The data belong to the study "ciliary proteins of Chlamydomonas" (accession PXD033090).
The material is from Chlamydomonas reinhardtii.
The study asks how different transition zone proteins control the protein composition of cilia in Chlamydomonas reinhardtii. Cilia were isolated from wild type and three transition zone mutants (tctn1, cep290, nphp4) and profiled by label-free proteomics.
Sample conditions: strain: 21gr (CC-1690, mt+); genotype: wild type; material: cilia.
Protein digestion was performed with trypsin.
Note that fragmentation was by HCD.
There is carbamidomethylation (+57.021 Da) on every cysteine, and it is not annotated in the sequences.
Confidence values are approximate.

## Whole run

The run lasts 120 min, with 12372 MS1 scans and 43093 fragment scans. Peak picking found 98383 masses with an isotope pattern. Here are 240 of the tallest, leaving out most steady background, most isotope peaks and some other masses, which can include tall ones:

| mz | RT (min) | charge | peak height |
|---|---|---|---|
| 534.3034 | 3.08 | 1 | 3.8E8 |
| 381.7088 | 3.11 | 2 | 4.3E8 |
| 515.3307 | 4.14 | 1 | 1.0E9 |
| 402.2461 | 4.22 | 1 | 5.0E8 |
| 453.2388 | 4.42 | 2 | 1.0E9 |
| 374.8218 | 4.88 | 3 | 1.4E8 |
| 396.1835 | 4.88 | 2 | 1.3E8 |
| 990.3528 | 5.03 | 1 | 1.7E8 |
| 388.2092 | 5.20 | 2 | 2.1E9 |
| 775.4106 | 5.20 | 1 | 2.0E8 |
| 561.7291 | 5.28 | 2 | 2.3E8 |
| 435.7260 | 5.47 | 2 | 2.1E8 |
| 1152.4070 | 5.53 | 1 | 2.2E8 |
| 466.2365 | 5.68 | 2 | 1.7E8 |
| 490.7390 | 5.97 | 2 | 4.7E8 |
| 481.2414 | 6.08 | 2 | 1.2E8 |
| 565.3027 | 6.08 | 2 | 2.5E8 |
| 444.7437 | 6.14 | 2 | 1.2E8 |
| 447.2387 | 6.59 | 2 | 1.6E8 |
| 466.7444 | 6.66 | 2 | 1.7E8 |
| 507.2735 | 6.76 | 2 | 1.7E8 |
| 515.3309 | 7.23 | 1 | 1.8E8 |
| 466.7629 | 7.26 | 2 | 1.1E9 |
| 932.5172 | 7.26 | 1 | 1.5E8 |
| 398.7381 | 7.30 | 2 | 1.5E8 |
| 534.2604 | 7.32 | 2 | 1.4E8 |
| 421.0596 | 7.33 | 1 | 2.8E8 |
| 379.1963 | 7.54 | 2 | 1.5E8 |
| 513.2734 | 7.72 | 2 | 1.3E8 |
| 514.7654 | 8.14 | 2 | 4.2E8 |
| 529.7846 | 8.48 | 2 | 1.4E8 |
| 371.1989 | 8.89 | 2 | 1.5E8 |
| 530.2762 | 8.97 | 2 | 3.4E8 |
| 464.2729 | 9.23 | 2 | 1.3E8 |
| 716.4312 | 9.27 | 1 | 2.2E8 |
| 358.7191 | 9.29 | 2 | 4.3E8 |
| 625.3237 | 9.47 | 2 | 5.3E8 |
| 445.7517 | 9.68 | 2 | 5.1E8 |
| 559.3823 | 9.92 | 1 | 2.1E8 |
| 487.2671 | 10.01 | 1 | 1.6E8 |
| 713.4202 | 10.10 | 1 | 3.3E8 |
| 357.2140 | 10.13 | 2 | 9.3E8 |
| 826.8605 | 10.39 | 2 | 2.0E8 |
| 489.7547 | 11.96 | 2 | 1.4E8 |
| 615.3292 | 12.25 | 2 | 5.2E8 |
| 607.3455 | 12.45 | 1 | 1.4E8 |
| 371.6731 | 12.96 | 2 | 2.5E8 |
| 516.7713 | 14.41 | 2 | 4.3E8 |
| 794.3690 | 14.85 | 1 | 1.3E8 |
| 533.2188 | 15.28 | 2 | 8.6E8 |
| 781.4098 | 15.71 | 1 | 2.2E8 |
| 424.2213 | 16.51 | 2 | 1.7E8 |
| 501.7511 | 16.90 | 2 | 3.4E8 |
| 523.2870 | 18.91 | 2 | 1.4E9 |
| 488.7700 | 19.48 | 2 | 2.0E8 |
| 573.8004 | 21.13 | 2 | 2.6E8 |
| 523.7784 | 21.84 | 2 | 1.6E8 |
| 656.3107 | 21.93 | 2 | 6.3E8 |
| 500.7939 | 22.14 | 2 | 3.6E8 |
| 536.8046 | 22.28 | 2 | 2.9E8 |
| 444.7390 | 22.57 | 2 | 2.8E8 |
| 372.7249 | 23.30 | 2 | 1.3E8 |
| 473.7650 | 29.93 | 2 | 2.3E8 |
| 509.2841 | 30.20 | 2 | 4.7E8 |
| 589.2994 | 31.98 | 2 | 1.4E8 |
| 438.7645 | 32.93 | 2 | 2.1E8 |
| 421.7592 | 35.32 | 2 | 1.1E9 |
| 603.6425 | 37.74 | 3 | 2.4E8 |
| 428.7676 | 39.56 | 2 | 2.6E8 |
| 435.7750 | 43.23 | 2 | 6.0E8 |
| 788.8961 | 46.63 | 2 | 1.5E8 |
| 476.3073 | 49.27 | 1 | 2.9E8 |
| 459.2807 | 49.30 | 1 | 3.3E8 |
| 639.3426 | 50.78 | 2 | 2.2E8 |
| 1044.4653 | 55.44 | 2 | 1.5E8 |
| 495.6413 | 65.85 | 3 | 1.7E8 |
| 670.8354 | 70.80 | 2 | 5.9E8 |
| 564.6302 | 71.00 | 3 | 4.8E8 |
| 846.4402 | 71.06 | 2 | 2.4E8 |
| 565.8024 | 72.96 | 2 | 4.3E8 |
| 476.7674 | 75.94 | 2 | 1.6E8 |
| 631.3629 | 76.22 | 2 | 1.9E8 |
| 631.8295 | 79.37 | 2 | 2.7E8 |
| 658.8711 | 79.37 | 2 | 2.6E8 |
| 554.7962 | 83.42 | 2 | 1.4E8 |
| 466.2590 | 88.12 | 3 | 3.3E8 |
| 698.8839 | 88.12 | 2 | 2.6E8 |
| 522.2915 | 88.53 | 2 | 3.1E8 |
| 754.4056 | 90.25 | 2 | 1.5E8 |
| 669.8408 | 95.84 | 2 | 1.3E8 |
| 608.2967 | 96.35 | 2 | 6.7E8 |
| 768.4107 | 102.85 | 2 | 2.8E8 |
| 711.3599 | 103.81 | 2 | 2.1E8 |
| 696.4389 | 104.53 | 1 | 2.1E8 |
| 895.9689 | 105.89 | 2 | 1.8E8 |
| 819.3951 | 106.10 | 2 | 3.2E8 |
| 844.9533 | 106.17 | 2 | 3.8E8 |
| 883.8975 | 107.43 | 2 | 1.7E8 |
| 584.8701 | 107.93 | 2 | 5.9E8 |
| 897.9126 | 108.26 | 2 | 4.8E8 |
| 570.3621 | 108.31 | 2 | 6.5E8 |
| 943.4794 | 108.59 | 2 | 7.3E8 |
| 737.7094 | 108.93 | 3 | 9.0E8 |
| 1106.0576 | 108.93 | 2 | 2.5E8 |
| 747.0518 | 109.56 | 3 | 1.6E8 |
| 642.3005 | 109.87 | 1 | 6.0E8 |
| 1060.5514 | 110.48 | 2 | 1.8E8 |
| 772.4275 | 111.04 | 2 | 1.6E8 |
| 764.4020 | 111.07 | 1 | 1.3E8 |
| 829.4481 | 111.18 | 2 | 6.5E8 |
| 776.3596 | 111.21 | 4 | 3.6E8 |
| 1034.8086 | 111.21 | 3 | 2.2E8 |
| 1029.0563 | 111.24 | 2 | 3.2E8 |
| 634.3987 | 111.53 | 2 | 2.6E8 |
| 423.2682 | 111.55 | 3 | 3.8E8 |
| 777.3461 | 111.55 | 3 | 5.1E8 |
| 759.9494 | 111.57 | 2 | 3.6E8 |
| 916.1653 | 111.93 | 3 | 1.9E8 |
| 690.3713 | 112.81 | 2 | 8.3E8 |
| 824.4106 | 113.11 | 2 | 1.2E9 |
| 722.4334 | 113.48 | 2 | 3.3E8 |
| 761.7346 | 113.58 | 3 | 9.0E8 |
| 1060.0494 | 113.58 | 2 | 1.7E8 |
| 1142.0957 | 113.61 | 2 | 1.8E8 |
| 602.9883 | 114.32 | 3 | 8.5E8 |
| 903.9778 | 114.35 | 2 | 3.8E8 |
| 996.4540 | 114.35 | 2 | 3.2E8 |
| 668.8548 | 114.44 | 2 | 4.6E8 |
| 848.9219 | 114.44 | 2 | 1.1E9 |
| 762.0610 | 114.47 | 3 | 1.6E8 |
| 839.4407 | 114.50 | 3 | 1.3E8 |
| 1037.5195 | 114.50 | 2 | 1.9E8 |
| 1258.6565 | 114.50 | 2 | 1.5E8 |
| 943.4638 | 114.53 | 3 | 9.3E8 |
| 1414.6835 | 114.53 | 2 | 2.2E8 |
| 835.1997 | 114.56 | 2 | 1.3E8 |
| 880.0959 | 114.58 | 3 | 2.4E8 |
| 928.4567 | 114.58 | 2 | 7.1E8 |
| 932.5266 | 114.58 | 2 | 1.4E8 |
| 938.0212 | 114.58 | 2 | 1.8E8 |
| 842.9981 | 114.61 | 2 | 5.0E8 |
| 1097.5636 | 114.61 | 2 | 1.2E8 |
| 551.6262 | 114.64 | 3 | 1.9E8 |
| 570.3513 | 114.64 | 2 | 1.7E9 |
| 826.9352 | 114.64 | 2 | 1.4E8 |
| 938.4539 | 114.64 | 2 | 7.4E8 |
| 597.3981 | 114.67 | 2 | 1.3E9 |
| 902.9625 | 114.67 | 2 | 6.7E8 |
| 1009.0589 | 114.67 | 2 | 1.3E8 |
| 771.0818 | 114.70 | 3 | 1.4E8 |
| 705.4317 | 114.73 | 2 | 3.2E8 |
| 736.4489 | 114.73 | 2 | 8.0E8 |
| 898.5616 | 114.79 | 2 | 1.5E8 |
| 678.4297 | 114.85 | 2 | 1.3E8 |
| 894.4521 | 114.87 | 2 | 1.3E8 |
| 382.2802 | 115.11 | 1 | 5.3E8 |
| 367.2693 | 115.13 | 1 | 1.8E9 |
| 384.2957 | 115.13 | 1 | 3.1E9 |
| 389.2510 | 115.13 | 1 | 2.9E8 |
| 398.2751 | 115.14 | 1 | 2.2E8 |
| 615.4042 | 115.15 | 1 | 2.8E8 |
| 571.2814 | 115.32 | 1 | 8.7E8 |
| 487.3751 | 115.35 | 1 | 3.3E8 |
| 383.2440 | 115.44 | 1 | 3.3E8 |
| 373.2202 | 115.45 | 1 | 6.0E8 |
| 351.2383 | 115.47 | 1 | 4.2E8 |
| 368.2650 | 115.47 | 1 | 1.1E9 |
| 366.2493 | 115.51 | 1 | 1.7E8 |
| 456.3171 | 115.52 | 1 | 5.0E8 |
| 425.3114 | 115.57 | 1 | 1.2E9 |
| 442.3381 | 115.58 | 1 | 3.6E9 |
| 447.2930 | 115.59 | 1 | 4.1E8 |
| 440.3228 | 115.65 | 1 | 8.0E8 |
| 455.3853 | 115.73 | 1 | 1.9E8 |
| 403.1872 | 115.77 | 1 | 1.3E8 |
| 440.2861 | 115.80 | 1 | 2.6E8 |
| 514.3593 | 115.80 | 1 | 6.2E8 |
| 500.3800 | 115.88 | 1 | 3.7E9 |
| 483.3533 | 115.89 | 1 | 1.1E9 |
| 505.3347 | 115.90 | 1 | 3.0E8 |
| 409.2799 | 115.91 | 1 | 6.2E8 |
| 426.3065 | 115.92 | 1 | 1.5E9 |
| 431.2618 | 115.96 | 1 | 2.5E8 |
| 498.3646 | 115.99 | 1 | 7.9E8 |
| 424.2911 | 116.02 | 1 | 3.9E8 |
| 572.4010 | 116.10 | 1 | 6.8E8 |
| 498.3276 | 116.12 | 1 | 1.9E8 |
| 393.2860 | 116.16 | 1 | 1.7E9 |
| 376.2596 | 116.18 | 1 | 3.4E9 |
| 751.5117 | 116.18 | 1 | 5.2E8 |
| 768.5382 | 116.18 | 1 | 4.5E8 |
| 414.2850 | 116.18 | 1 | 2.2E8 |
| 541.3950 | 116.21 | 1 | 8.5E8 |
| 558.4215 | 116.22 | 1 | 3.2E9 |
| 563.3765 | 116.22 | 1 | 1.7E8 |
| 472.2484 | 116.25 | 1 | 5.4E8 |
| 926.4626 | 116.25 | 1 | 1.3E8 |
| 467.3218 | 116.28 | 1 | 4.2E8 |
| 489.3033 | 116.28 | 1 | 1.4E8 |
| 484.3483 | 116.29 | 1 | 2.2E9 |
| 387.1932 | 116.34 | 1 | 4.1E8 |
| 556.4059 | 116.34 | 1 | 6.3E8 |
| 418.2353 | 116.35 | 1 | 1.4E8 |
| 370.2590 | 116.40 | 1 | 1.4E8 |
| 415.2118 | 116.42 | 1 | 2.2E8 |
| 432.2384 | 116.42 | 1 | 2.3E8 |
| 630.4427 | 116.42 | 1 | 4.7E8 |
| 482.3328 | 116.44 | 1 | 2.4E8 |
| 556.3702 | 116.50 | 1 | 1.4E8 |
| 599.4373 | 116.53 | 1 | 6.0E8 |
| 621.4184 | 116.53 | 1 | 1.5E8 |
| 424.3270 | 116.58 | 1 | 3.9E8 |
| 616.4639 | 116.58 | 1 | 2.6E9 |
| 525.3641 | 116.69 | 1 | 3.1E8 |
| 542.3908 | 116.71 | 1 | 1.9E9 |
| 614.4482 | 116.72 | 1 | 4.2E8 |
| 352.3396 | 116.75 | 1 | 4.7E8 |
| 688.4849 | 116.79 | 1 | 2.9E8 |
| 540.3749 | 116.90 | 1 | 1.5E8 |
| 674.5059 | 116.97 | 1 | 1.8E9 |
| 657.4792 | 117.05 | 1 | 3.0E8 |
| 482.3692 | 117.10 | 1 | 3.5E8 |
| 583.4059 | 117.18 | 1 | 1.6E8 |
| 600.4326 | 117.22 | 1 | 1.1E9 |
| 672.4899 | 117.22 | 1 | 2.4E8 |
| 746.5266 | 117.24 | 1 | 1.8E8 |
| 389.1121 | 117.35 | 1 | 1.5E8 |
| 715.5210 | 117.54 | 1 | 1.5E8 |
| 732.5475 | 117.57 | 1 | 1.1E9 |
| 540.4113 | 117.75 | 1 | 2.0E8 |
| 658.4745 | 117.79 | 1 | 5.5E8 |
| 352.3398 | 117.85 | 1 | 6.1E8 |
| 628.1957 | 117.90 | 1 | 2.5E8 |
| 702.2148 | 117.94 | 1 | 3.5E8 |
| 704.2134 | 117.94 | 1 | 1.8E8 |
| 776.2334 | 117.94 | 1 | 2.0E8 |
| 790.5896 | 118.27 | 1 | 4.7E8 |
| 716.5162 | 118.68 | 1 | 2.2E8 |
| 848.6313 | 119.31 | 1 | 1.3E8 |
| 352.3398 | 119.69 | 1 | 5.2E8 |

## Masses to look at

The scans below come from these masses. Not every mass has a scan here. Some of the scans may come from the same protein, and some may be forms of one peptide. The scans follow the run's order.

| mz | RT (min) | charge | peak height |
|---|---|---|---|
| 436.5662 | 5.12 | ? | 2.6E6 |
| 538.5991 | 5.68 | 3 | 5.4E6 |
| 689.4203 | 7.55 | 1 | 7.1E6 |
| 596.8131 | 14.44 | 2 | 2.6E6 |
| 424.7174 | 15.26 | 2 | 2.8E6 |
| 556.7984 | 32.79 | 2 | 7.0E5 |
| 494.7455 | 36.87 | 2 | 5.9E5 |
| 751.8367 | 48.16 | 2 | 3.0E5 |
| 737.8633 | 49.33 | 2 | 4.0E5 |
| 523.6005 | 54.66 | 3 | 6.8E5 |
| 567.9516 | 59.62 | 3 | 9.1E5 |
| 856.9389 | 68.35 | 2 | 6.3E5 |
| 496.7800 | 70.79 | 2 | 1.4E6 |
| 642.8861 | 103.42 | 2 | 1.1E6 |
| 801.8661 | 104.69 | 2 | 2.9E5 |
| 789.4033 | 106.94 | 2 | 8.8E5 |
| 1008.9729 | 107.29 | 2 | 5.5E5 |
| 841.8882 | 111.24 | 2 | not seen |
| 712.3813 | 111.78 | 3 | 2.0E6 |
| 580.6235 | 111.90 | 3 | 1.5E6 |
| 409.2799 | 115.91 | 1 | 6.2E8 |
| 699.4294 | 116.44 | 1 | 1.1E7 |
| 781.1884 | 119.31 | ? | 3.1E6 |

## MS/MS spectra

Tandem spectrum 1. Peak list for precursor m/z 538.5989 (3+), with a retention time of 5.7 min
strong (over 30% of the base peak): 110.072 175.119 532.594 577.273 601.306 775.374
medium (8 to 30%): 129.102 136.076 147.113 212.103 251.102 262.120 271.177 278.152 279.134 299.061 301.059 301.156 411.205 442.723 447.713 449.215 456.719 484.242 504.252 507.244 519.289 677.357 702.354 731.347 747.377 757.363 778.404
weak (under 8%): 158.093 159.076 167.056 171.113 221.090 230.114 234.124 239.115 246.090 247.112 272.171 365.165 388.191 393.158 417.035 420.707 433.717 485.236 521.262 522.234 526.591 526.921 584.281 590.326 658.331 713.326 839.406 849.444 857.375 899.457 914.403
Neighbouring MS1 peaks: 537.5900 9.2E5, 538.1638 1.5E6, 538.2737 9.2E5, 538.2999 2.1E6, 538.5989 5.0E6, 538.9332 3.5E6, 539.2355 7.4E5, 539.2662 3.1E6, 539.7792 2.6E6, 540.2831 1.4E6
Assignments:
- y_1 +R, 175.119
- y_5, 504.252
- y_6 +P, 601.306
- y_6++, 301.156
- y_7 +T, 702.354
- y_8 +H, 839.406
- b_3 +RYE, 449.215
- b_4 +Q, 577.273
- b_6 +PT, 775.374
- b_6++, 388.191
- b_7++ +H, 456.719
- b_8++ +T, 507.244
- b_10++ +PG, 584.281
- y_1-NH3, 158.093
- y_8-H2O++, 411.205
- b_6-H2O, 757.363
- b_7-H2O++, 447.713
- a_6, 747.377
- parent-H2O+++, 532.594
- internal PGG, 212.103
- internal TH, 239.115
- imm H, 110.072
- imm Y, 136.076
Rank 1: RYEQPTHTPGGNTR (99%)
Protein: Nephrocystin 3-like N-terminal domain-containing protein (CHLRE_04g222000v5, A0A2K3DUD7)

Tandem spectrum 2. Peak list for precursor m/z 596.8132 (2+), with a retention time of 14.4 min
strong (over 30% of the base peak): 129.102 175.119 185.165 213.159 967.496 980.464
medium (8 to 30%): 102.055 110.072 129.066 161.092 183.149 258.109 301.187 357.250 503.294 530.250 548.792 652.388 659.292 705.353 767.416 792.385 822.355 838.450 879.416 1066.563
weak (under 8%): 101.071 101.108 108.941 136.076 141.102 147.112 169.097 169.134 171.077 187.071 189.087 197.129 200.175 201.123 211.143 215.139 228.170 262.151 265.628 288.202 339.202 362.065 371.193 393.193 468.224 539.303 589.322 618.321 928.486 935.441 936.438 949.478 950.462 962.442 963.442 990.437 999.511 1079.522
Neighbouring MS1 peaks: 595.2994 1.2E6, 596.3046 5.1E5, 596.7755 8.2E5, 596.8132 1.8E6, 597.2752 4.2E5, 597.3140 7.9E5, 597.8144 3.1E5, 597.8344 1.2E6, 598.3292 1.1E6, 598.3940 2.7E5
Assignments:
- y_1 +R, 175.119
- y_2 +L, 288.202
- y_4 +NT, 503.294
- y_5 +D, 618.321
- y_6 +S, 705.353
- y_7 +S, 792.385
- y_8 +S, 879.416
- y_9 +T, 980.464
- y_10 +V, 1079.522
- b_2 +LV, 213.159
- y_9-NH3, 963.442
- a_2, 185.165
Rank 1: LVTSSSDNTLR (99%)
Protein: Nephrocystin 3-like N-terminal domain-containing protein (CHLRE_04g222000v5, A0A2K3DUD7)

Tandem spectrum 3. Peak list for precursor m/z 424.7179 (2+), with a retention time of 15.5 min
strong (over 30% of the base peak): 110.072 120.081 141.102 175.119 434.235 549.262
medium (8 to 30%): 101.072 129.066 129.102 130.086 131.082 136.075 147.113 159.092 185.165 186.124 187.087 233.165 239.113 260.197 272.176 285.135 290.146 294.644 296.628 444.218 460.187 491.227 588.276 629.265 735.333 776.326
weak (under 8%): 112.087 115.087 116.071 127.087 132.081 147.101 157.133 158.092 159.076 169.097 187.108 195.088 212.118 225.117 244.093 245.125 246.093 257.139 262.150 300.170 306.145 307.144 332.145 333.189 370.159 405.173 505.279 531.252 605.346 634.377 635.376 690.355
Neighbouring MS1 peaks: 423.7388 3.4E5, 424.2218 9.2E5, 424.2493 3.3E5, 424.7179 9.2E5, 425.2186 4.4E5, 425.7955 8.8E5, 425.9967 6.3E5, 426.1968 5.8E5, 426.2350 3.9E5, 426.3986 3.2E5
Assignments:
- y_1 +R, 175.119
- y_2 +S, 262.150
- y_3 +A, 333.189
- y_4 +T, 434.235
- y_5 +D, 549.262
- y_6 +W, 735.333
- b_2 +LW, 300.170
- y_1-NH3, 158.092
- y_2-NH3, 245.125
- y_5-H2O, 531.252
- a_2, 272.176
- imm R-NH3, 112.087
- imm W, 159.092
Rank 1: LWDTASR (95%)
Protein: Nephrocystin 3-like N-terminal domain-containing protein (CHLRE_04g222000v5, A0A2K3DUD7)

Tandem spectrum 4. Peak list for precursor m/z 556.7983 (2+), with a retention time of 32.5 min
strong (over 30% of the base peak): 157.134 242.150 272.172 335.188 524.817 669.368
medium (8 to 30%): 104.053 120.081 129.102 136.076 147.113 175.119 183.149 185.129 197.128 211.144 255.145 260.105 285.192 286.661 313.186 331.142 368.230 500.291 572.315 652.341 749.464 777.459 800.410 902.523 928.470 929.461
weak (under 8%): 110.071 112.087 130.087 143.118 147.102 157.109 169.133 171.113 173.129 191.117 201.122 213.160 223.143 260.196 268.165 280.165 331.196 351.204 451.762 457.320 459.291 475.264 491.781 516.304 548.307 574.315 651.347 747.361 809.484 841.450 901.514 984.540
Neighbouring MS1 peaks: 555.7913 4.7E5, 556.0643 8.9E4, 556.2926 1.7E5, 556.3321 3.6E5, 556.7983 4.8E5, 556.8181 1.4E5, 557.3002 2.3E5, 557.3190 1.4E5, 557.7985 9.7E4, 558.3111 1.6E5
Assignments:
- y_1 +R, 175.119
- y_5, 475.264
- y_6 +P, 572.315
- y_6++, 286.661
- y_7 +P, 669.368
- y_7++, 335.188
- y_8 +M, 800.410
- y_10 +GA, 928.470
- b_2 +AL, 185.129
- b_3 +G, 242.150
- b_4 +A, 313.186
- y_1-H2O, 157.109
- y_7-NH3, 652.341
- a_2, 157.134
- a_4, 285.192
- internal LG-CO, 143.118
- internal LG, 171.113
- internal GAM, 260.105
- imm M, 104.053
- imm R-NH3, 112.087
Rank 1: ALGAMPPGAATR (99%)
Protein: Nephrocystin 3-like N-terminal domain-containing protein (CHLRE_04g222000v5, A0A2K3DUD7)

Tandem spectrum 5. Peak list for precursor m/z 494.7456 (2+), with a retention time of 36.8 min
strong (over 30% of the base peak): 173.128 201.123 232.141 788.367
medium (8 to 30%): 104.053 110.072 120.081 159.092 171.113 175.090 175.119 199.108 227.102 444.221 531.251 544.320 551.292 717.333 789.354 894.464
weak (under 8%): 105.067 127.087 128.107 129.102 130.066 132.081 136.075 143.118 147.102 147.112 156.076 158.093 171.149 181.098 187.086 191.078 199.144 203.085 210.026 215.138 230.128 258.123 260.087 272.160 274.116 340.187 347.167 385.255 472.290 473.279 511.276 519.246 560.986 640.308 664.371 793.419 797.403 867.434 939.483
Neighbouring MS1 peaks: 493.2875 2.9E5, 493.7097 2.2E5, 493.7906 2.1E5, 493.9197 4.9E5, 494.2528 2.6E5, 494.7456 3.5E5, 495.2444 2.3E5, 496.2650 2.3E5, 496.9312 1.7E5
Assignments:
- y_1 +R, 175.119
- y_2 +G, 232.141
- y_3 +D, 347.167
- y_4 +P, 444.221
- y_5 +S, 531.251
- y_6 +W, 717.333
- y_7 +A, 788.367
- b_2 +SI, 201.123
- b_3 +A, 272.160
- y_1-NH3, 158.093
- a_2, 173.128
- internal AW-CO, 230.128
- internal AW, 258.123
- internal WS, 274.116
- imm W, 159.092
Rank 1: SIAWSPDGR (99%)
Protein: Nephrocystin 3-like N-terminal domain-containing protein (CHLRE_04g222000v5, A0A2K3DUD7)

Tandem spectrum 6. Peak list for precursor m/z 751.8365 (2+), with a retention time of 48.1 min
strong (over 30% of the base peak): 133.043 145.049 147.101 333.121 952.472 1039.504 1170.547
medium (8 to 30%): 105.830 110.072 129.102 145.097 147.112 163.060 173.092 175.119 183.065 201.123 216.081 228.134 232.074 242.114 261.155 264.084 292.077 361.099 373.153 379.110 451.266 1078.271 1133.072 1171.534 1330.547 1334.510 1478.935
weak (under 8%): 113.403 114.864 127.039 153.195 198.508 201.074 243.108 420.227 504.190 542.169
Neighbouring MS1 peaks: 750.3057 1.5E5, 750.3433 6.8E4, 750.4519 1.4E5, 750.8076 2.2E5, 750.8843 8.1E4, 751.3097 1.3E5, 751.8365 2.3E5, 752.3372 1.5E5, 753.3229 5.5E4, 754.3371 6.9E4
Assignments:
- y_1 +R, 175.119
- y_3 +LY, 451.266
- y_8, 952.472
- y_9 +S, 1039.504
- y_10 +M, 1170.547
- b_2 +TA, 173.092
- b_3 +C, 333.121
- a_2, 145.097
- internal CMS-H2O, 361.099
- internal CMS, 379.110
- imm C(cam), 133.043
Rank 1: TACMSPTSSELYR (99%)
Protein: Nephrocystin 3-like N-terminal domain-containing protein (CHLRE_04g222000v5, A0A2K3DUD7)

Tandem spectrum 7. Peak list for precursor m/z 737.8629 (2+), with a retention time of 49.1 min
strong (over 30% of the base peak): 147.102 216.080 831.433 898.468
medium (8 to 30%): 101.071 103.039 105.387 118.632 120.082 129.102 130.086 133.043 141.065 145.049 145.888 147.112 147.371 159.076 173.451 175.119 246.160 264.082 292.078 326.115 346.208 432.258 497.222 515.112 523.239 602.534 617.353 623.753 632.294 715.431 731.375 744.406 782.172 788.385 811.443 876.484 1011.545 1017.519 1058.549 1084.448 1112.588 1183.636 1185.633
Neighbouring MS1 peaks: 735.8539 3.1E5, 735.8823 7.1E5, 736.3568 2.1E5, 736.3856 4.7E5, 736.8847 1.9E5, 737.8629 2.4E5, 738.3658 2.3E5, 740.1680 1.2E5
Assignments:
- y_1 +R, 175.119
- y_5, 617.353
- y_7 +GH, 811.443
- y_8 +S, 898.468
- y_9 +L, 1011.545
- y_10 +T, 1112.588
- y_11 +A, 1183.636
- b_2 +CM, 292.078
- a_1, 133.043
- a_2, 264.082
Rank 1: CMATLSGHTELVR (95%)
Protein: Nephrocystin 3-like N-terminal domain-containing protein (CHLRE_04g222000v5, A0A2K3DUD7)

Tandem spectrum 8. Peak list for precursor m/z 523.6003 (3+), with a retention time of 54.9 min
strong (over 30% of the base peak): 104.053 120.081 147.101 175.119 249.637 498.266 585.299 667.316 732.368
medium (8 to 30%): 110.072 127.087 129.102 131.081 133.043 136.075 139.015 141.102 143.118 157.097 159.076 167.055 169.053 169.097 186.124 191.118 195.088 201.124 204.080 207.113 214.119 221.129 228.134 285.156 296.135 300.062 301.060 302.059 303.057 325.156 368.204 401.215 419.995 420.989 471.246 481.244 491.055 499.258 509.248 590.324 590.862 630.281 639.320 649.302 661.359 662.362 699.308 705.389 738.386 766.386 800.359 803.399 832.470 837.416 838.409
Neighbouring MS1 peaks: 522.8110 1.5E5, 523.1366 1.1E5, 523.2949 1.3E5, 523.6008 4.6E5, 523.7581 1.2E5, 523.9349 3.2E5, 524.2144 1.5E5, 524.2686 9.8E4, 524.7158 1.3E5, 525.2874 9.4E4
Assignments:
- y_1 +R, 175.119
- y_3 +PE, 401.215
- y_4 +P, 498.266
- y_4++, 249.637
- y_5 +S, 585.299
- y_6 +F, 732.368
- y_7 +A, 803.399
- b_2 +GH, 195.088
- b_3 +T, 296.135
- b_6 +GGV, 509.248
- b_8 +TG, 667.316
- b_9 +V, 766.386
- b_10 +A, 837.416
- y_4-NH3, 481.244
- y_9-H2O++, 471.246
- b_8-H2O, 649.302
- b_8-H2O++, 325.156
- a_8, 639.320
- a_9, 738.386
- internal GV-CO, 129.102
- internal TG-CO, 131.081
- internal GV, 157.097
- internal TG, 159.076
- internal VT, 201.124
- internal GGV, 214.119
- internal GVA, 228.134
- imm H, 110.072
- imm F, 120.081
Rank 1: GHTGGVTGVAFSPPER (99%)
Protein: Nephrocystin 3-like N-terminal domain-containing protein (CHLRE_04g222000v5, A0A2K3DUD7)

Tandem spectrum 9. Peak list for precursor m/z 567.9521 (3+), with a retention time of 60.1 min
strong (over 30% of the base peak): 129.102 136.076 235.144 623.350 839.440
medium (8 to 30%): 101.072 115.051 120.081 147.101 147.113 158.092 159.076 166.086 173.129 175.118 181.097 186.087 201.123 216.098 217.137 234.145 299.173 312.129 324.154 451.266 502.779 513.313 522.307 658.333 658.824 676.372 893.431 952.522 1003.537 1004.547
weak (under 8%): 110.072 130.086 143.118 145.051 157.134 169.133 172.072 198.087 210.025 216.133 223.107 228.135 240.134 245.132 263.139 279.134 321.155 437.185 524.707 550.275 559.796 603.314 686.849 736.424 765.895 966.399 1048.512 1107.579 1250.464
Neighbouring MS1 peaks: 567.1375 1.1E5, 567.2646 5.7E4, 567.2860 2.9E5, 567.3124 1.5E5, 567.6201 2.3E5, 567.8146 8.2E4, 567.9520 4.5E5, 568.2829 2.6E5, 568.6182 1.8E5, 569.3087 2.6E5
Assignments:
- y_1 +R, 175.118
- y_3 +LY, 451.266
- y_4 +A, 522.307
- y_5 +T, 623.350
- y_6 +L, 736.424
- y_11, 1107.579
- y_14++ +AGH, 686.849
- y_16++ +GT, 765.895
- b_2 +GG, 115.051
- b_3 +G, 172.072
- b_13, 966.399
- y_1-NH3, 158.092
- y_2-NH3, 321.155
- b_5-H2O, 312.129
- internal GGA, 186.087
- internal GGT-H2O, 198.087
- internal GGT, 216.098
- imm H, 110.072
- imm Y, 136.076
Rank 1: GGGGTAGHGGAADLTALYR (99%)
Protein: Nephrocystin 3-like N-terminal domain-containing protein (CHLRE_04g222000v5, A0A2K3DUD7)

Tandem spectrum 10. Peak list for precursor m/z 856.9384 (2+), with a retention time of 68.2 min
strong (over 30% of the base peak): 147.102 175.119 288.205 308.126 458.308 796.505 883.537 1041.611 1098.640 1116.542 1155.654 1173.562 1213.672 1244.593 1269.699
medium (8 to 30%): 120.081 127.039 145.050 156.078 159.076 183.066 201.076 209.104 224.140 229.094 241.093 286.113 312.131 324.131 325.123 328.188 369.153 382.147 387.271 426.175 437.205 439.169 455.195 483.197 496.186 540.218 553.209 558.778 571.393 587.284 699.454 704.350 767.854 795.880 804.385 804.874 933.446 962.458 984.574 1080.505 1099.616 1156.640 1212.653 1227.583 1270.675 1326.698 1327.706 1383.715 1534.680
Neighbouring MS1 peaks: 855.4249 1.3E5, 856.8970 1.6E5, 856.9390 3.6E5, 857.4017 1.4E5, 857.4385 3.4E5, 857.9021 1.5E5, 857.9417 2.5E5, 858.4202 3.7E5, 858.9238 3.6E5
Assignments:
- y_1 +R, 175.119
- y_2 +L, 288.205
- y_3 +V, 387.271
- y_4 +A, 458.308
- y_5 +L, 571.393
- y_7 +GA, 699.454
- y_8 +P, 796.505
- y_9 +S, 883.537
- y_10 +T, 984.574
- y_11 +G, 1041.611
- y_12 +G, 1098.640
- y_13 +G, 1155.654
- y_14 +G, 1212.653
- y_15 +G, 1269.699
- y_16 +G, 1326.698
- y_17 +G, 1383.715
- b_2 +TG, 159.076
- b_5-H2O, 312.131
- b_6-H2O, 369.153
- b_7-H2O, 426.175
- b_8-H2O, 483.197
- b_9-H2O, 540.218
- internal GGGG, 229.094
- y_16 M+1, 1327.706
Rank 1: TGGGGGGGGGGGTSPGALAVLR (99%)
Protein: Nephrocystin 3-like N-terminal domain-containing protein (CHLRE_04g222000v5, A0A2K3DUD7)

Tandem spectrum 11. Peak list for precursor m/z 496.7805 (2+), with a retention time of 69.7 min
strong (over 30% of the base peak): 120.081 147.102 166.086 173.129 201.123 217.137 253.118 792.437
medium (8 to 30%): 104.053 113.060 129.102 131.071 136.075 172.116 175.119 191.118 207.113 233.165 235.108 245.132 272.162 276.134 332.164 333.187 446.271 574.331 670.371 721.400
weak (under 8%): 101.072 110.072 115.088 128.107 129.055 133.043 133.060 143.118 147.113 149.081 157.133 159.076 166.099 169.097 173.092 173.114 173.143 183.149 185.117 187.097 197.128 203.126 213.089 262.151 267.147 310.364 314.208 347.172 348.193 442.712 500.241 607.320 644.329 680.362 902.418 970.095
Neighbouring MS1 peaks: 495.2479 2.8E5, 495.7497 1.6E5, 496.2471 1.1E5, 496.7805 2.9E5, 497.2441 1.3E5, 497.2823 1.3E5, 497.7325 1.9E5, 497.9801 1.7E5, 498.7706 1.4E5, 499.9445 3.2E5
Assignments:
- y_1 +R, 175.119
- y_2 +S, 262.151
- y_3 +A, 333.187
- y_4 +L, 446.271
- y_5 +Q, 574.331
- y_6 +F, 721.400
- y_7 +A, 792.437
- b_2 +SL, 201.123
- b_3 +A, 272.162
- a_2, 173.129
- internal AFQ, 347.172
- imm Q, 101.072
- imm F, 120.081
Rank 1: SLAFQLASR (99%)
Protein: Nephrocystin 3-like N-terminal domain-containing protein (CHLRE_04g222000v5, A0A2K3DUD7)

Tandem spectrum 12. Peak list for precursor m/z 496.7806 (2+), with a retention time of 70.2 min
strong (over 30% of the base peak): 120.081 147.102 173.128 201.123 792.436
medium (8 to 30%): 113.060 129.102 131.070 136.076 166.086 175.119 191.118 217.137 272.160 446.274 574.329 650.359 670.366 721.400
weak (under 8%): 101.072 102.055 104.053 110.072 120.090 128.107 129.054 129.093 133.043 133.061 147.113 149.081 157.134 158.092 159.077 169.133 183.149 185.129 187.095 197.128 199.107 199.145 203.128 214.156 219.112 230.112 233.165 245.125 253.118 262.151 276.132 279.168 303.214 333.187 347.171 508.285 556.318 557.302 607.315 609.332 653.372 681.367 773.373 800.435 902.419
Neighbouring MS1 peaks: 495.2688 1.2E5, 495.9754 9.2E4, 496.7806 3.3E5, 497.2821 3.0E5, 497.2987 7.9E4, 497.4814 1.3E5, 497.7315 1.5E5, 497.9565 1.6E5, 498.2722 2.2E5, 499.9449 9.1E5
The same precursor as scan 11. Shared peaks include that scan's b_3, y_1, y_2, y_3, y_4, y_5, y_6 and y_7.
Assignments:
- y_1 +R, 175.119
- y_2 +S, 262.151
- y_3 +A, 333.187
- y_4 +L, 446.274
- y_5 +Q, 574.329
- y_6 +F, 721.400
- y_7 +A, 792.436
- b_2 +SL, 201.123
- b_3 +A, 272.160
- y_1-NH3, 158.092
- y_2-NH3, 245.125
- y_5-H2O, 556.318
- y_5-NH3, 557.302
- b_8-H2O, 800.435
- a_2, 173.128
- internal LA-CO, 157.134
- internal AS, 159.077
- internal LA, 185.129
- internal AF-CO, 191.118
- internal AF, 219.112
- internal FQ, 276.132
- internal AFQ, 347.171
- imm Q, 101.072
- imm F, 120.081
Rank 1: SLAFQLASR (99%)
Protein: Nephrocystin 3-like N-terminal domain-containing protein (CHLRE_04g222000v5, A0A2K3DUD7)

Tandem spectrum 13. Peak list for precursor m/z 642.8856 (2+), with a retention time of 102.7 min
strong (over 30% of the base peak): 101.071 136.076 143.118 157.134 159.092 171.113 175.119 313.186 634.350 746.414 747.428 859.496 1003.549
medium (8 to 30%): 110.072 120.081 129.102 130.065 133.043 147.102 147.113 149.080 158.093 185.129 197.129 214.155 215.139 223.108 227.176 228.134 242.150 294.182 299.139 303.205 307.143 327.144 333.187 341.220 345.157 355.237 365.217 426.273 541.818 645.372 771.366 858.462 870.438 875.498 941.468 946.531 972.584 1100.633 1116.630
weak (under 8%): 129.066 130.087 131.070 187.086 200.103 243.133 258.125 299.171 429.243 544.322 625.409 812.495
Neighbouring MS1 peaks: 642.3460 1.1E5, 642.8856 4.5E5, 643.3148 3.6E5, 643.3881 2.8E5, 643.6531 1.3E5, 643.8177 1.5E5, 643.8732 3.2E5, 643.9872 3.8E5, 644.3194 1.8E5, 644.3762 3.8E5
Assignments:
- y_1 +R, 175.119
- y_4 +QLQ, 544.322
- y_5 +T, 645.372
- y_6 +T, 746.414
- y_7 +L, 859.496
- y_8 +L, 972.584
- y_9 +Q, 1100.633
- b_2 +AL, 185.129
- b_3 +Q, 313.186
- b_4 +L, 426.273
- y_1-NH3, 158.093
- y_9-H2O++, 541.818
- a_2, 157.134
- internal LQL, 355.237
- imm Q, 101.071
Rank 1: ALQLLTTQLQR (99%)
Protein: Nephrocystin 3-like N-terminal domain-containing protein (CHLRE_04g222000v5, A0A2K3DUD7)
Likely interfering peptide: GTWAVQYDAFK, charge 2, m/z 643.32; its peaks: y_1 147.113, y_2 294.182, b_3 345.157, y_3 365.217, y_6 771.366, y_7 870.438, y_8 941.468

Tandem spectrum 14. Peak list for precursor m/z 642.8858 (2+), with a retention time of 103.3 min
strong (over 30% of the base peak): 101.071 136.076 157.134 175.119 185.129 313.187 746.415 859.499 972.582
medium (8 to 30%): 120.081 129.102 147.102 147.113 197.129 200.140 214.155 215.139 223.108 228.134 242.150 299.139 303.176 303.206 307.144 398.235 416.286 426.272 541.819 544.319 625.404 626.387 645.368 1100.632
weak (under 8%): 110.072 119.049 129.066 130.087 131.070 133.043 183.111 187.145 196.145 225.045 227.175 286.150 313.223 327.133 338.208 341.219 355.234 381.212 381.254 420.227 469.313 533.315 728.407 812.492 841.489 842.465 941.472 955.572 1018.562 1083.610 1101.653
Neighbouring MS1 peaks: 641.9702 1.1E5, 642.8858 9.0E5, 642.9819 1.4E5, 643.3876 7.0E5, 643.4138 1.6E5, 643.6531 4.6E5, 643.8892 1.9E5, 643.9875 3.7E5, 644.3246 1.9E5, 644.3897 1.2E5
The same precursor as scan 13. The peaks in common include scan 13's b_4, y_1, y_4, y_5, y_6, y_7, y_8 and y_9.
Assignments:
- y_1 +R, 175.119
- y_2 +Q, 303.176
- y_4 +QL, 544.319
- y_5 +T, 645.368
- y_6 +T, 746.415
- y_7 +L, 859.499
- y_8 +L, 972.582
- y_9 +Q, 1100.632
- b_2 +AL, 185.129
- b_3 +Q, 313.187
- b_4 +L, 426.272
- y_2-NH3, 286.150
- y_6-H2O, 728.407
- y_7-H2O, 841.489
- y_7-NH3, 842.465
- y_9-NH3, 1083.610
- y_9-H2O++, 541.819
- a_2, 157.134
- internal LT-CO, 187.145
- internal LT-H2O, 197.129
- internal LQ-CO, 214.155
- internal LT, 215.139
- internal LL, 227.175
- internal LQ, 242.150
- internal LQL, 355.234
- imm Q, 101.071
Rank 1: ALQLLTTQLQR (99%)
Protein: Nephrocystin 3-like N-terminal domain-containing protein (CHLRE_04g222000v5, A0A2K3DUD7)

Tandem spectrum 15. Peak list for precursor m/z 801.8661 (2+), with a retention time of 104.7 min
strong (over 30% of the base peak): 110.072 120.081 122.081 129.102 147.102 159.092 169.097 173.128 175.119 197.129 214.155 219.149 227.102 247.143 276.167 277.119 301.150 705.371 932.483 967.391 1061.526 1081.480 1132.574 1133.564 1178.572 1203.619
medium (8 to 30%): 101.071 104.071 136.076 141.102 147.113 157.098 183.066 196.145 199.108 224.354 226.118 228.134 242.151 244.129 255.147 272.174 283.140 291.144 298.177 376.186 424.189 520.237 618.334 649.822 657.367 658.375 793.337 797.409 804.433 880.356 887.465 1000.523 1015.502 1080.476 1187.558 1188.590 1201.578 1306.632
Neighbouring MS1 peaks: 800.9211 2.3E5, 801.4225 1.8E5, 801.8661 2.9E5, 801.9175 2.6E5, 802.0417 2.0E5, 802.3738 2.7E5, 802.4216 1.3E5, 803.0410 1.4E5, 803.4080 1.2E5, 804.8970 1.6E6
Assignments:
- y_1 +R, 175.119
- y_2 +T, 276.167
- y_4 +ED, 520.237
- y_7 +ASD, 793.337
- y_8 +S, 880.356
- y_9 +S, 967.391
- y_10 +L, 1080.476
- b_2 +VF, 247.143
- b_3 +E, 376.186
- b_5-H2O, 618.334
- b_6-H2O, 705.371
- a_2, 219.149
- internal FEF, 424.189
- imm F, 120.081
Rank 1: VFEFLSSASDEDTR (99%)
Protein: Nephrocystin 3-like N-terminal domain-containing protein (CHLRE_04g222000v5, A0A2K3DUD7)
Likely interfering peptide: GVSGVAAEQVSGSLWR, charge 2, m/z 801.92; its peaks: b_2 157.098, b_3 244.129, b_4 301.150, y_7 804.433, y_10 1132.574

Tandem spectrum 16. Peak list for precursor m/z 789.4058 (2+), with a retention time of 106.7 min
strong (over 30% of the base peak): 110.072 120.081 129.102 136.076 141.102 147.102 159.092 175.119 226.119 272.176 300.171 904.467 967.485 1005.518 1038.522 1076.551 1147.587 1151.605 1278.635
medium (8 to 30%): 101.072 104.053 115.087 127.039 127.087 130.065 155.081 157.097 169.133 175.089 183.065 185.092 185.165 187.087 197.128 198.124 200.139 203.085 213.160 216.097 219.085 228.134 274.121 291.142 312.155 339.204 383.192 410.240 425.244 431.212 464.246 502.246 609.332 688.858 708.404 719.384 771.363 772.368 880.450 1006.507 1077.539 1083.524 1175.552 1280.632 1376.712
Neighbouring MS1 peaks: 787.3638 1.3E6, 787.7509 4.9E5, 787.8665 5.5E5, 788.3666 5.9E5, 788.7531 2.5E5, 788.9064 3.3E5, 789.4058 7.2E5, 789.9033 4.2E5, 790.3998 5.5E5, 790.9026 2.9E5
Assignments:
- y_1 +R, 175.119
- y_6, 719.384
- y_8 +GQ, 904.467
- y_9 +T, 1005.518
- y_10 +A, 1076.551
- y_11 +A, 1147.587
- y_12 +M, 1278.635
- b_2 +LW, 300.171
- b_3 +M, 431.212
- b_4 +A, 502.246
- a_2, 272.176
- internal MAA, 274.121
- imm Q, 101.072
- imm M, 104.053
- imm W, 159.092
Rank 1: LWMAATGQCTAVLR (90%)
Protein: Nephrocystin 3-like N-terminal domain-containing protein (CHLRE_04g222000v5, A0A2K3DUD7)
Likely interfering peptide: AMPQLASGDVYGTLR, charge 2, m/z 789.90; its peaks: b_2 203.085, y_5 609.332, y_6 708.404, y_8 880.450, y_9 967.485, y_10 1038.522, y_11 1151.605, y_13 1376.712

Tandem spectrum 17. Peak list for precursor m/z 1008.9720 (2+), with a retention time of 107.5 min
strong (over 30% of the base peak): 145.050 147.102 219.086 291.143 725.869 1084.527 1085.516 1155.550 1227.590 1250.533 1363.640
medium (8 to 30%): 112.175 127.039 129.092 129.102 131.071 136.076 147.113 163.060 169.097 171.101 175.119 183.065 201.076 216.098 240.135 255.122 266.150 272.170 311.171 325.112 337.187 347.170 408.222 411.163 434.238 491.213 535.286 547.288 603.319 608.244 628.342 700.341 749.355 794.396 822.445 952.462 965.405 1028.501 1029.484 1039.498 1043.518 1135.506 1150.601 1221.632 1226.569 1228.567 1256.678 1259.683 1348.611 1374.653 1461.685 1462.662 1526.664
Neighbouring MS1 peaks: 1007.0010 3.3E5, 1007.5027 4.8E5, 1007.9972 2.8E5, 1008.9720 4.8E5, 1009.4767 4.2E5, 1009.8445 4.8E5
Assignments:
- y_1 +R, 175.119
- y_6, 700.341
- y_12, 1084.527
- y_13 +A, 1155.550
- y_10-H2O, 952.462
- b_6-NH3, 411.163
Rank 1: AGAGGNQSFAAGGGGGVSGFFSR with an M+1 precursor (60%)
Protein: Nephrocystin 3-like N-terminal domain-containing protein (CHLRE_04g222000v5, A0A2K3DUD7), if the peptide is right

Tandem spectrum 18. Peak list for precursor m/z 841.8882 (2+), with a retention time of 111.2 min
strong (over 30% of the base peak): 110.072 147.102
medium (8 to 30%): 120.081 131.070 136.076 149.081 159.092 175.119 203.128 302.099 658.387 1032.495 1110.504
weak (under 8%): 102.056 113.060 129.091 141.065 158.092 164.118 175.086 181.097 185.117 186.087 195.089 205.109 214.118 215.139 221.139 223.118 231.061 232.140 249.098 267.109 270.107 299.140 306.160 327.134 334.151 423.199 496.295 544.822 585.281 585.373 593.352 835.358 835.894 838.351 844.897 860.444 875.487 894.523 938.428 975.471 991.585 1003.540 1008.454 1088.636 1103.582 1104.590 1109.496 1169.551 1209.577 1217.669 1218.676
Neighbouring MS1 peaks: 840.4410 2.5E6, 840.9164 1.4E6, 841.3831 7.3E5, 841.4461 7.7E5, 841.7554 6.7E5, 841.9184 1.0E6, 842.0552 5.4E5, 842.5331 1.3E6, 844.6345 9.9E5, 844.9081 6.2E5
Assignments:
- y_1 +R, 175.119
- y_2 +G, 232.140
- y_7, 838.351
- y_9 +AV, 1008.454
- y_10 +T, 1109.496
- y_1-NH3, 158.092
- b_2-H2O, 141.065
- b_3-H2O, 270.107
- imm E, 102.056
- imm F, 120.081
- imm W, 159.092
- y_10 M+1, 1110.504
Rank 1: GTEWVTAVCFSPDGR with an M+1 precursor (55%)
Protein: Nephrocystin 3-like N-terminal domain-containing protein (CHLRE_04g222000v5, A0A2K3DUD7), if the peptide is right

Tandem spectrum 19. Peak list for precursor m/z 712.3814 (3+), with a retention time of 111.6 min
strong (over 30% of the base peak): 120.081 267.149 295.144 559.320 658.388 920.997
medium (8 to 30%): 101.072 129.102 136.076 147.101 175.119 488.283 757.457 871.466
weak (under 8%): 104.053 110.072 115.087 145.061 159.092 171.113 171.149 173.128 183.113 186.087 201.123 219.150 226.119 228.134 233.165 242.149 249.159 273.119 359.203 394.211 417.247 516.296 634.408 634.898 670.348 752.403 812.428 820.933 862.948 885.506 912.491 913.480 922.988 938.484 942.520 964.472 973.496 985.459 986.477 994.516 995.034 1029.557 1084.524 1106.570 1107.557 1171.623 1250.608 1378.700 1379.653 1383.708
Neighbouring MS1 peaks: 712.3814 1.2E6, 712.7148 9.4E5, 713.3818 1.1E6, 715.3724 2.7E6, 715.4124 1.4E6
Assignments:
- y_1 +R, 175.119
- y_3 +LE, 417.247
- y_4 +A, 488.283
- y_5 +A, 559.320
- y_6 +V, 658.388
- y_7 +V, 757.457
- y_8 +Q, 885.506
- y_9 +G, 942.520
- y_10 +S, 1029.557
- y_12 +AA, 1171.623
- y_14 +PD, 1383.708
- y_16++ +TR, 820.933
- y_17++ +T, 871.466
- y_18++ +V, 920.997
- y_19++ +F, 994.516
- b_2 +FF, 295.144
- b_3 +V, 394.211
- b_6 +TTR, 752.403
- b_8 +PD, 964.472
- b_10 +AA, 1106.570
- b_12 +SG, 1250.608
- b_13 +Q, 1378.700
- y_16-NH3++, 812.428
- y_17-NH3++, 862.948
- y_18-NH3++, 912.491
- a_2, 267.149
- internal SG, 145.061
- internal VA, 171.113
- internal VT-CO, 173.128
- internal VT-H2O, 183.113
- internal GQ, 186.087
- internal VT, 201.123
- internal QV, 228.134
- internal VAA, 242.149
- internal SGQ, 273.119
- internal TTR, 359.203
- imm Q, 101.072
- imm F, 120.081
Rank 1: FFVTTRPDAASGQVVAALER (99%)
Protein: Nephrocystin 3-like N-terminal domain-containing protein (CHLRE_04g222000v5, A0A2K3DUD7)

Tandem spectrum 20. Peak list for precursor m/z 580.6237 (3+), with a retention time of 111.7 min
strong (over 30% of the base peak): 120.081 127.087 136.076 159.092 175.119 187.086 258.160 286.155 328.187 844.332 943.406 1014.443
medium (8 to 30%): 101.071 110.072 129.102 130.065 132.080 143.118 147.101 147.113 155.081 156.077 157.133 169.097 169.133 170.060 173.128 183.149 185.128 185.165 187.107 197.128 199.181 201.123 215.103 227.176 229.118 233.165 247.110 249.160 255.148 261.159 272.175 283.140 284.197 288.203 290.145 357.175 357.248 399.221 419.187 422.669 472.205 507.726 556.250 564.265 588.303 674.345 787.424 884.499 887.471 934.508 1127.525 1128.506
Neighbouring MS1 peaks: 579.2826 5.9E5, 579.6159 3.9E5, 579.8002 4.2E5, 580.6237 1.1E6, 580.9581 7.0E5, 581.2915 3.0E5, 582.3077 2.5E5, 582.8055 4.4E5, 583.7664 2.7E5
Assignments:
- y_1 +R, 175.119
- y_2 +D, 290.145
- y_3 +E, 419.187
- y_4 +H, 556.250
- y_6 +CQ, 844.332
- y_6++, 422.669
- y_7 +V, 943.406
- y_7++, 472.205
- y_8 +A, 1014.443
- y_8++, 507.726
- y_9 +L, 1127.525
- y_9++, 564.265
- b_2 +VW, 286.155
- a_2, 258.160
- internal VLA, 284.197
- internal LDV, 328.187
- internal DVLA, 399.221
- imm Q, 101.071
- imm H, 110.072
- imm W, 159.092
Rank 1: VWLDVLAVCQHEDR (99%)
Protein: Nephrocystin 3-like N-terminal domain-containing protein (CHLRE_04g222000v5, A0A2K3DUD7)

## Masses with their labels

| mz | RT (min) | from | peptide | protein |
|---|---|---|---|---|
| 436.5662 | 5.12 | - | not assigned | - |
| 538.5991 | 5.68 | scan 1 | RYEQPTHTPGGNTR | Nephrocystin 3-like N-terminal domain-containing protein (A0A2K3DUD7) |
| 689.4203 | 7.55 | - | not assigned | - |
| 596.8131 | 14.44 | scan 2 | LVTSSSDNTLR | Nephrocystin 3-like N-terminal domain-containing protein (A0A2K3DUD7) |
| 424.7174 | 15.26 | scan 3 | LWDTASR | Nephrocystin 3-like N-terminal domain-containing protein (A0A2K3DUD7) |
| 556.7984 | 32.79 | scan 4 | ALGAMPPGAATR | Nephrocystin 3-like N-terminal domain-containing protein (A0A2K3DUD7) |
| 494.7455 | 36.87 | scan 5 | SIAWSPDGR | Nephrocystin 3-like N-terminal domain-containing protein (A0A2K3DUD7) |
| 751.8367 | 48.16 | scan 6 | TACMSPTSSELYR | Nephrocystin 3-like N-terminal domain-containing protein (A0A2K3DUD7) |
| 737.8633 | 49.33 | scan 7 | CMATLSGHTELVR | Nephrocystin 3-like N-terminal domain-containing protein (A0A2K3DUD7) |
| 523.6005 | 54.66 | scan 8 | GHTGGVTGVAFSPPER | Nephrocystin 3-like N-terminal domain-containing protein (A0A2K3DUD7) |
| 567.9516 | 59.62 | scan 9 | GGGGTAGHGGAADLTALYR | Nephrocystin 3-like N-terminal domain-containing protein (A0A2K3DUD7) |
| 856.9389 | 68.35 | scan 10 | TGGGGGGGGGGGTSPGALAVLR | Nephrocystin 3-like N-terminal domain-containing protein (A0A2K3DUD7) |
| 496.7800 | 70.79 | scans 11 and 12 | SLAFQLASR | Nephrocystin 3-like N-terminal domain-containing protein (A0A2K3DUD7) |
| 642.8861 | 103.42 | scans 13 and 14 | ALQLLTTQLQR | Nephrocystin 3-like N-terminal domain-containing protein (A0A2K3DUD7) |
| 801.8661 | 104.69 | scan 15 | VFEFLSSASDEDTR | Nephrocystin 3-like N-terminal domain-containing protein (A0A2K3DUD7) |
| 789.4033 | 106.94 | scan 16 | LWMAATGQCTAVLR | Nephrocystin 3-like N-terminal domain-containing protein (A0A2K3DUD7) |
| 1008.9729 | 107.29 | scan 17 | AGAGGNQSFAAGGGGGVSGFFSR with an M+1 precursor (uncertain) | Nephrocystin 3-like N-terminal domain-containing protein (A0A2K3DUD7), if the peptide is right |
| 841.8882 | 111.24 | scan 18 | GTEWVTAVCFSPDGR with an M+1 precursor (uncertain) | Nephrocystin 3-like N-terminal domain-containing protein (A0A2K3DUD7), if the peptide is right |
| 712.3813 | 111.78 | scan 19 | FFVTTRPDAASGQVVAALER | Nephrocystin 3-like N-terminal domain-containing protein (A0A2K3DUD7) |
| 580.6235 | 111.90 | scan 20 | VWLDVLAVCQHEDR | Nephrocystin 3-like N-terminal domain-containing protein (A0A2K3DUD7) |
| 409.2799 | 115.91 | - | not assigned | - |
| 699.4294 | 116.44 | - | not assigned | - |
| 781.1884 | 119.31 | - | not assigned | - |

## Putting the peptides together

- Scans 1, 2, 3, 4, 5, 6, 7, 8, 9, 10, 11, 12, 13, 14, 15, 16, 19 and 20: 16 peptides of Nephrocystin 3-like N-terminal domain-containing protein (CHLRE_04g222000v5, A0A2K3DUD7). These scans cover residues 198-225, 454-467, 526-534, 630-640, 647-666, 864-882, 1149-1160, 1188-1200, 1304-1333, 1339-1349, 1571-1592, 1989-1995 and 2049-2070 of its 2197 residues. Scans 17 and 18 may belong here too.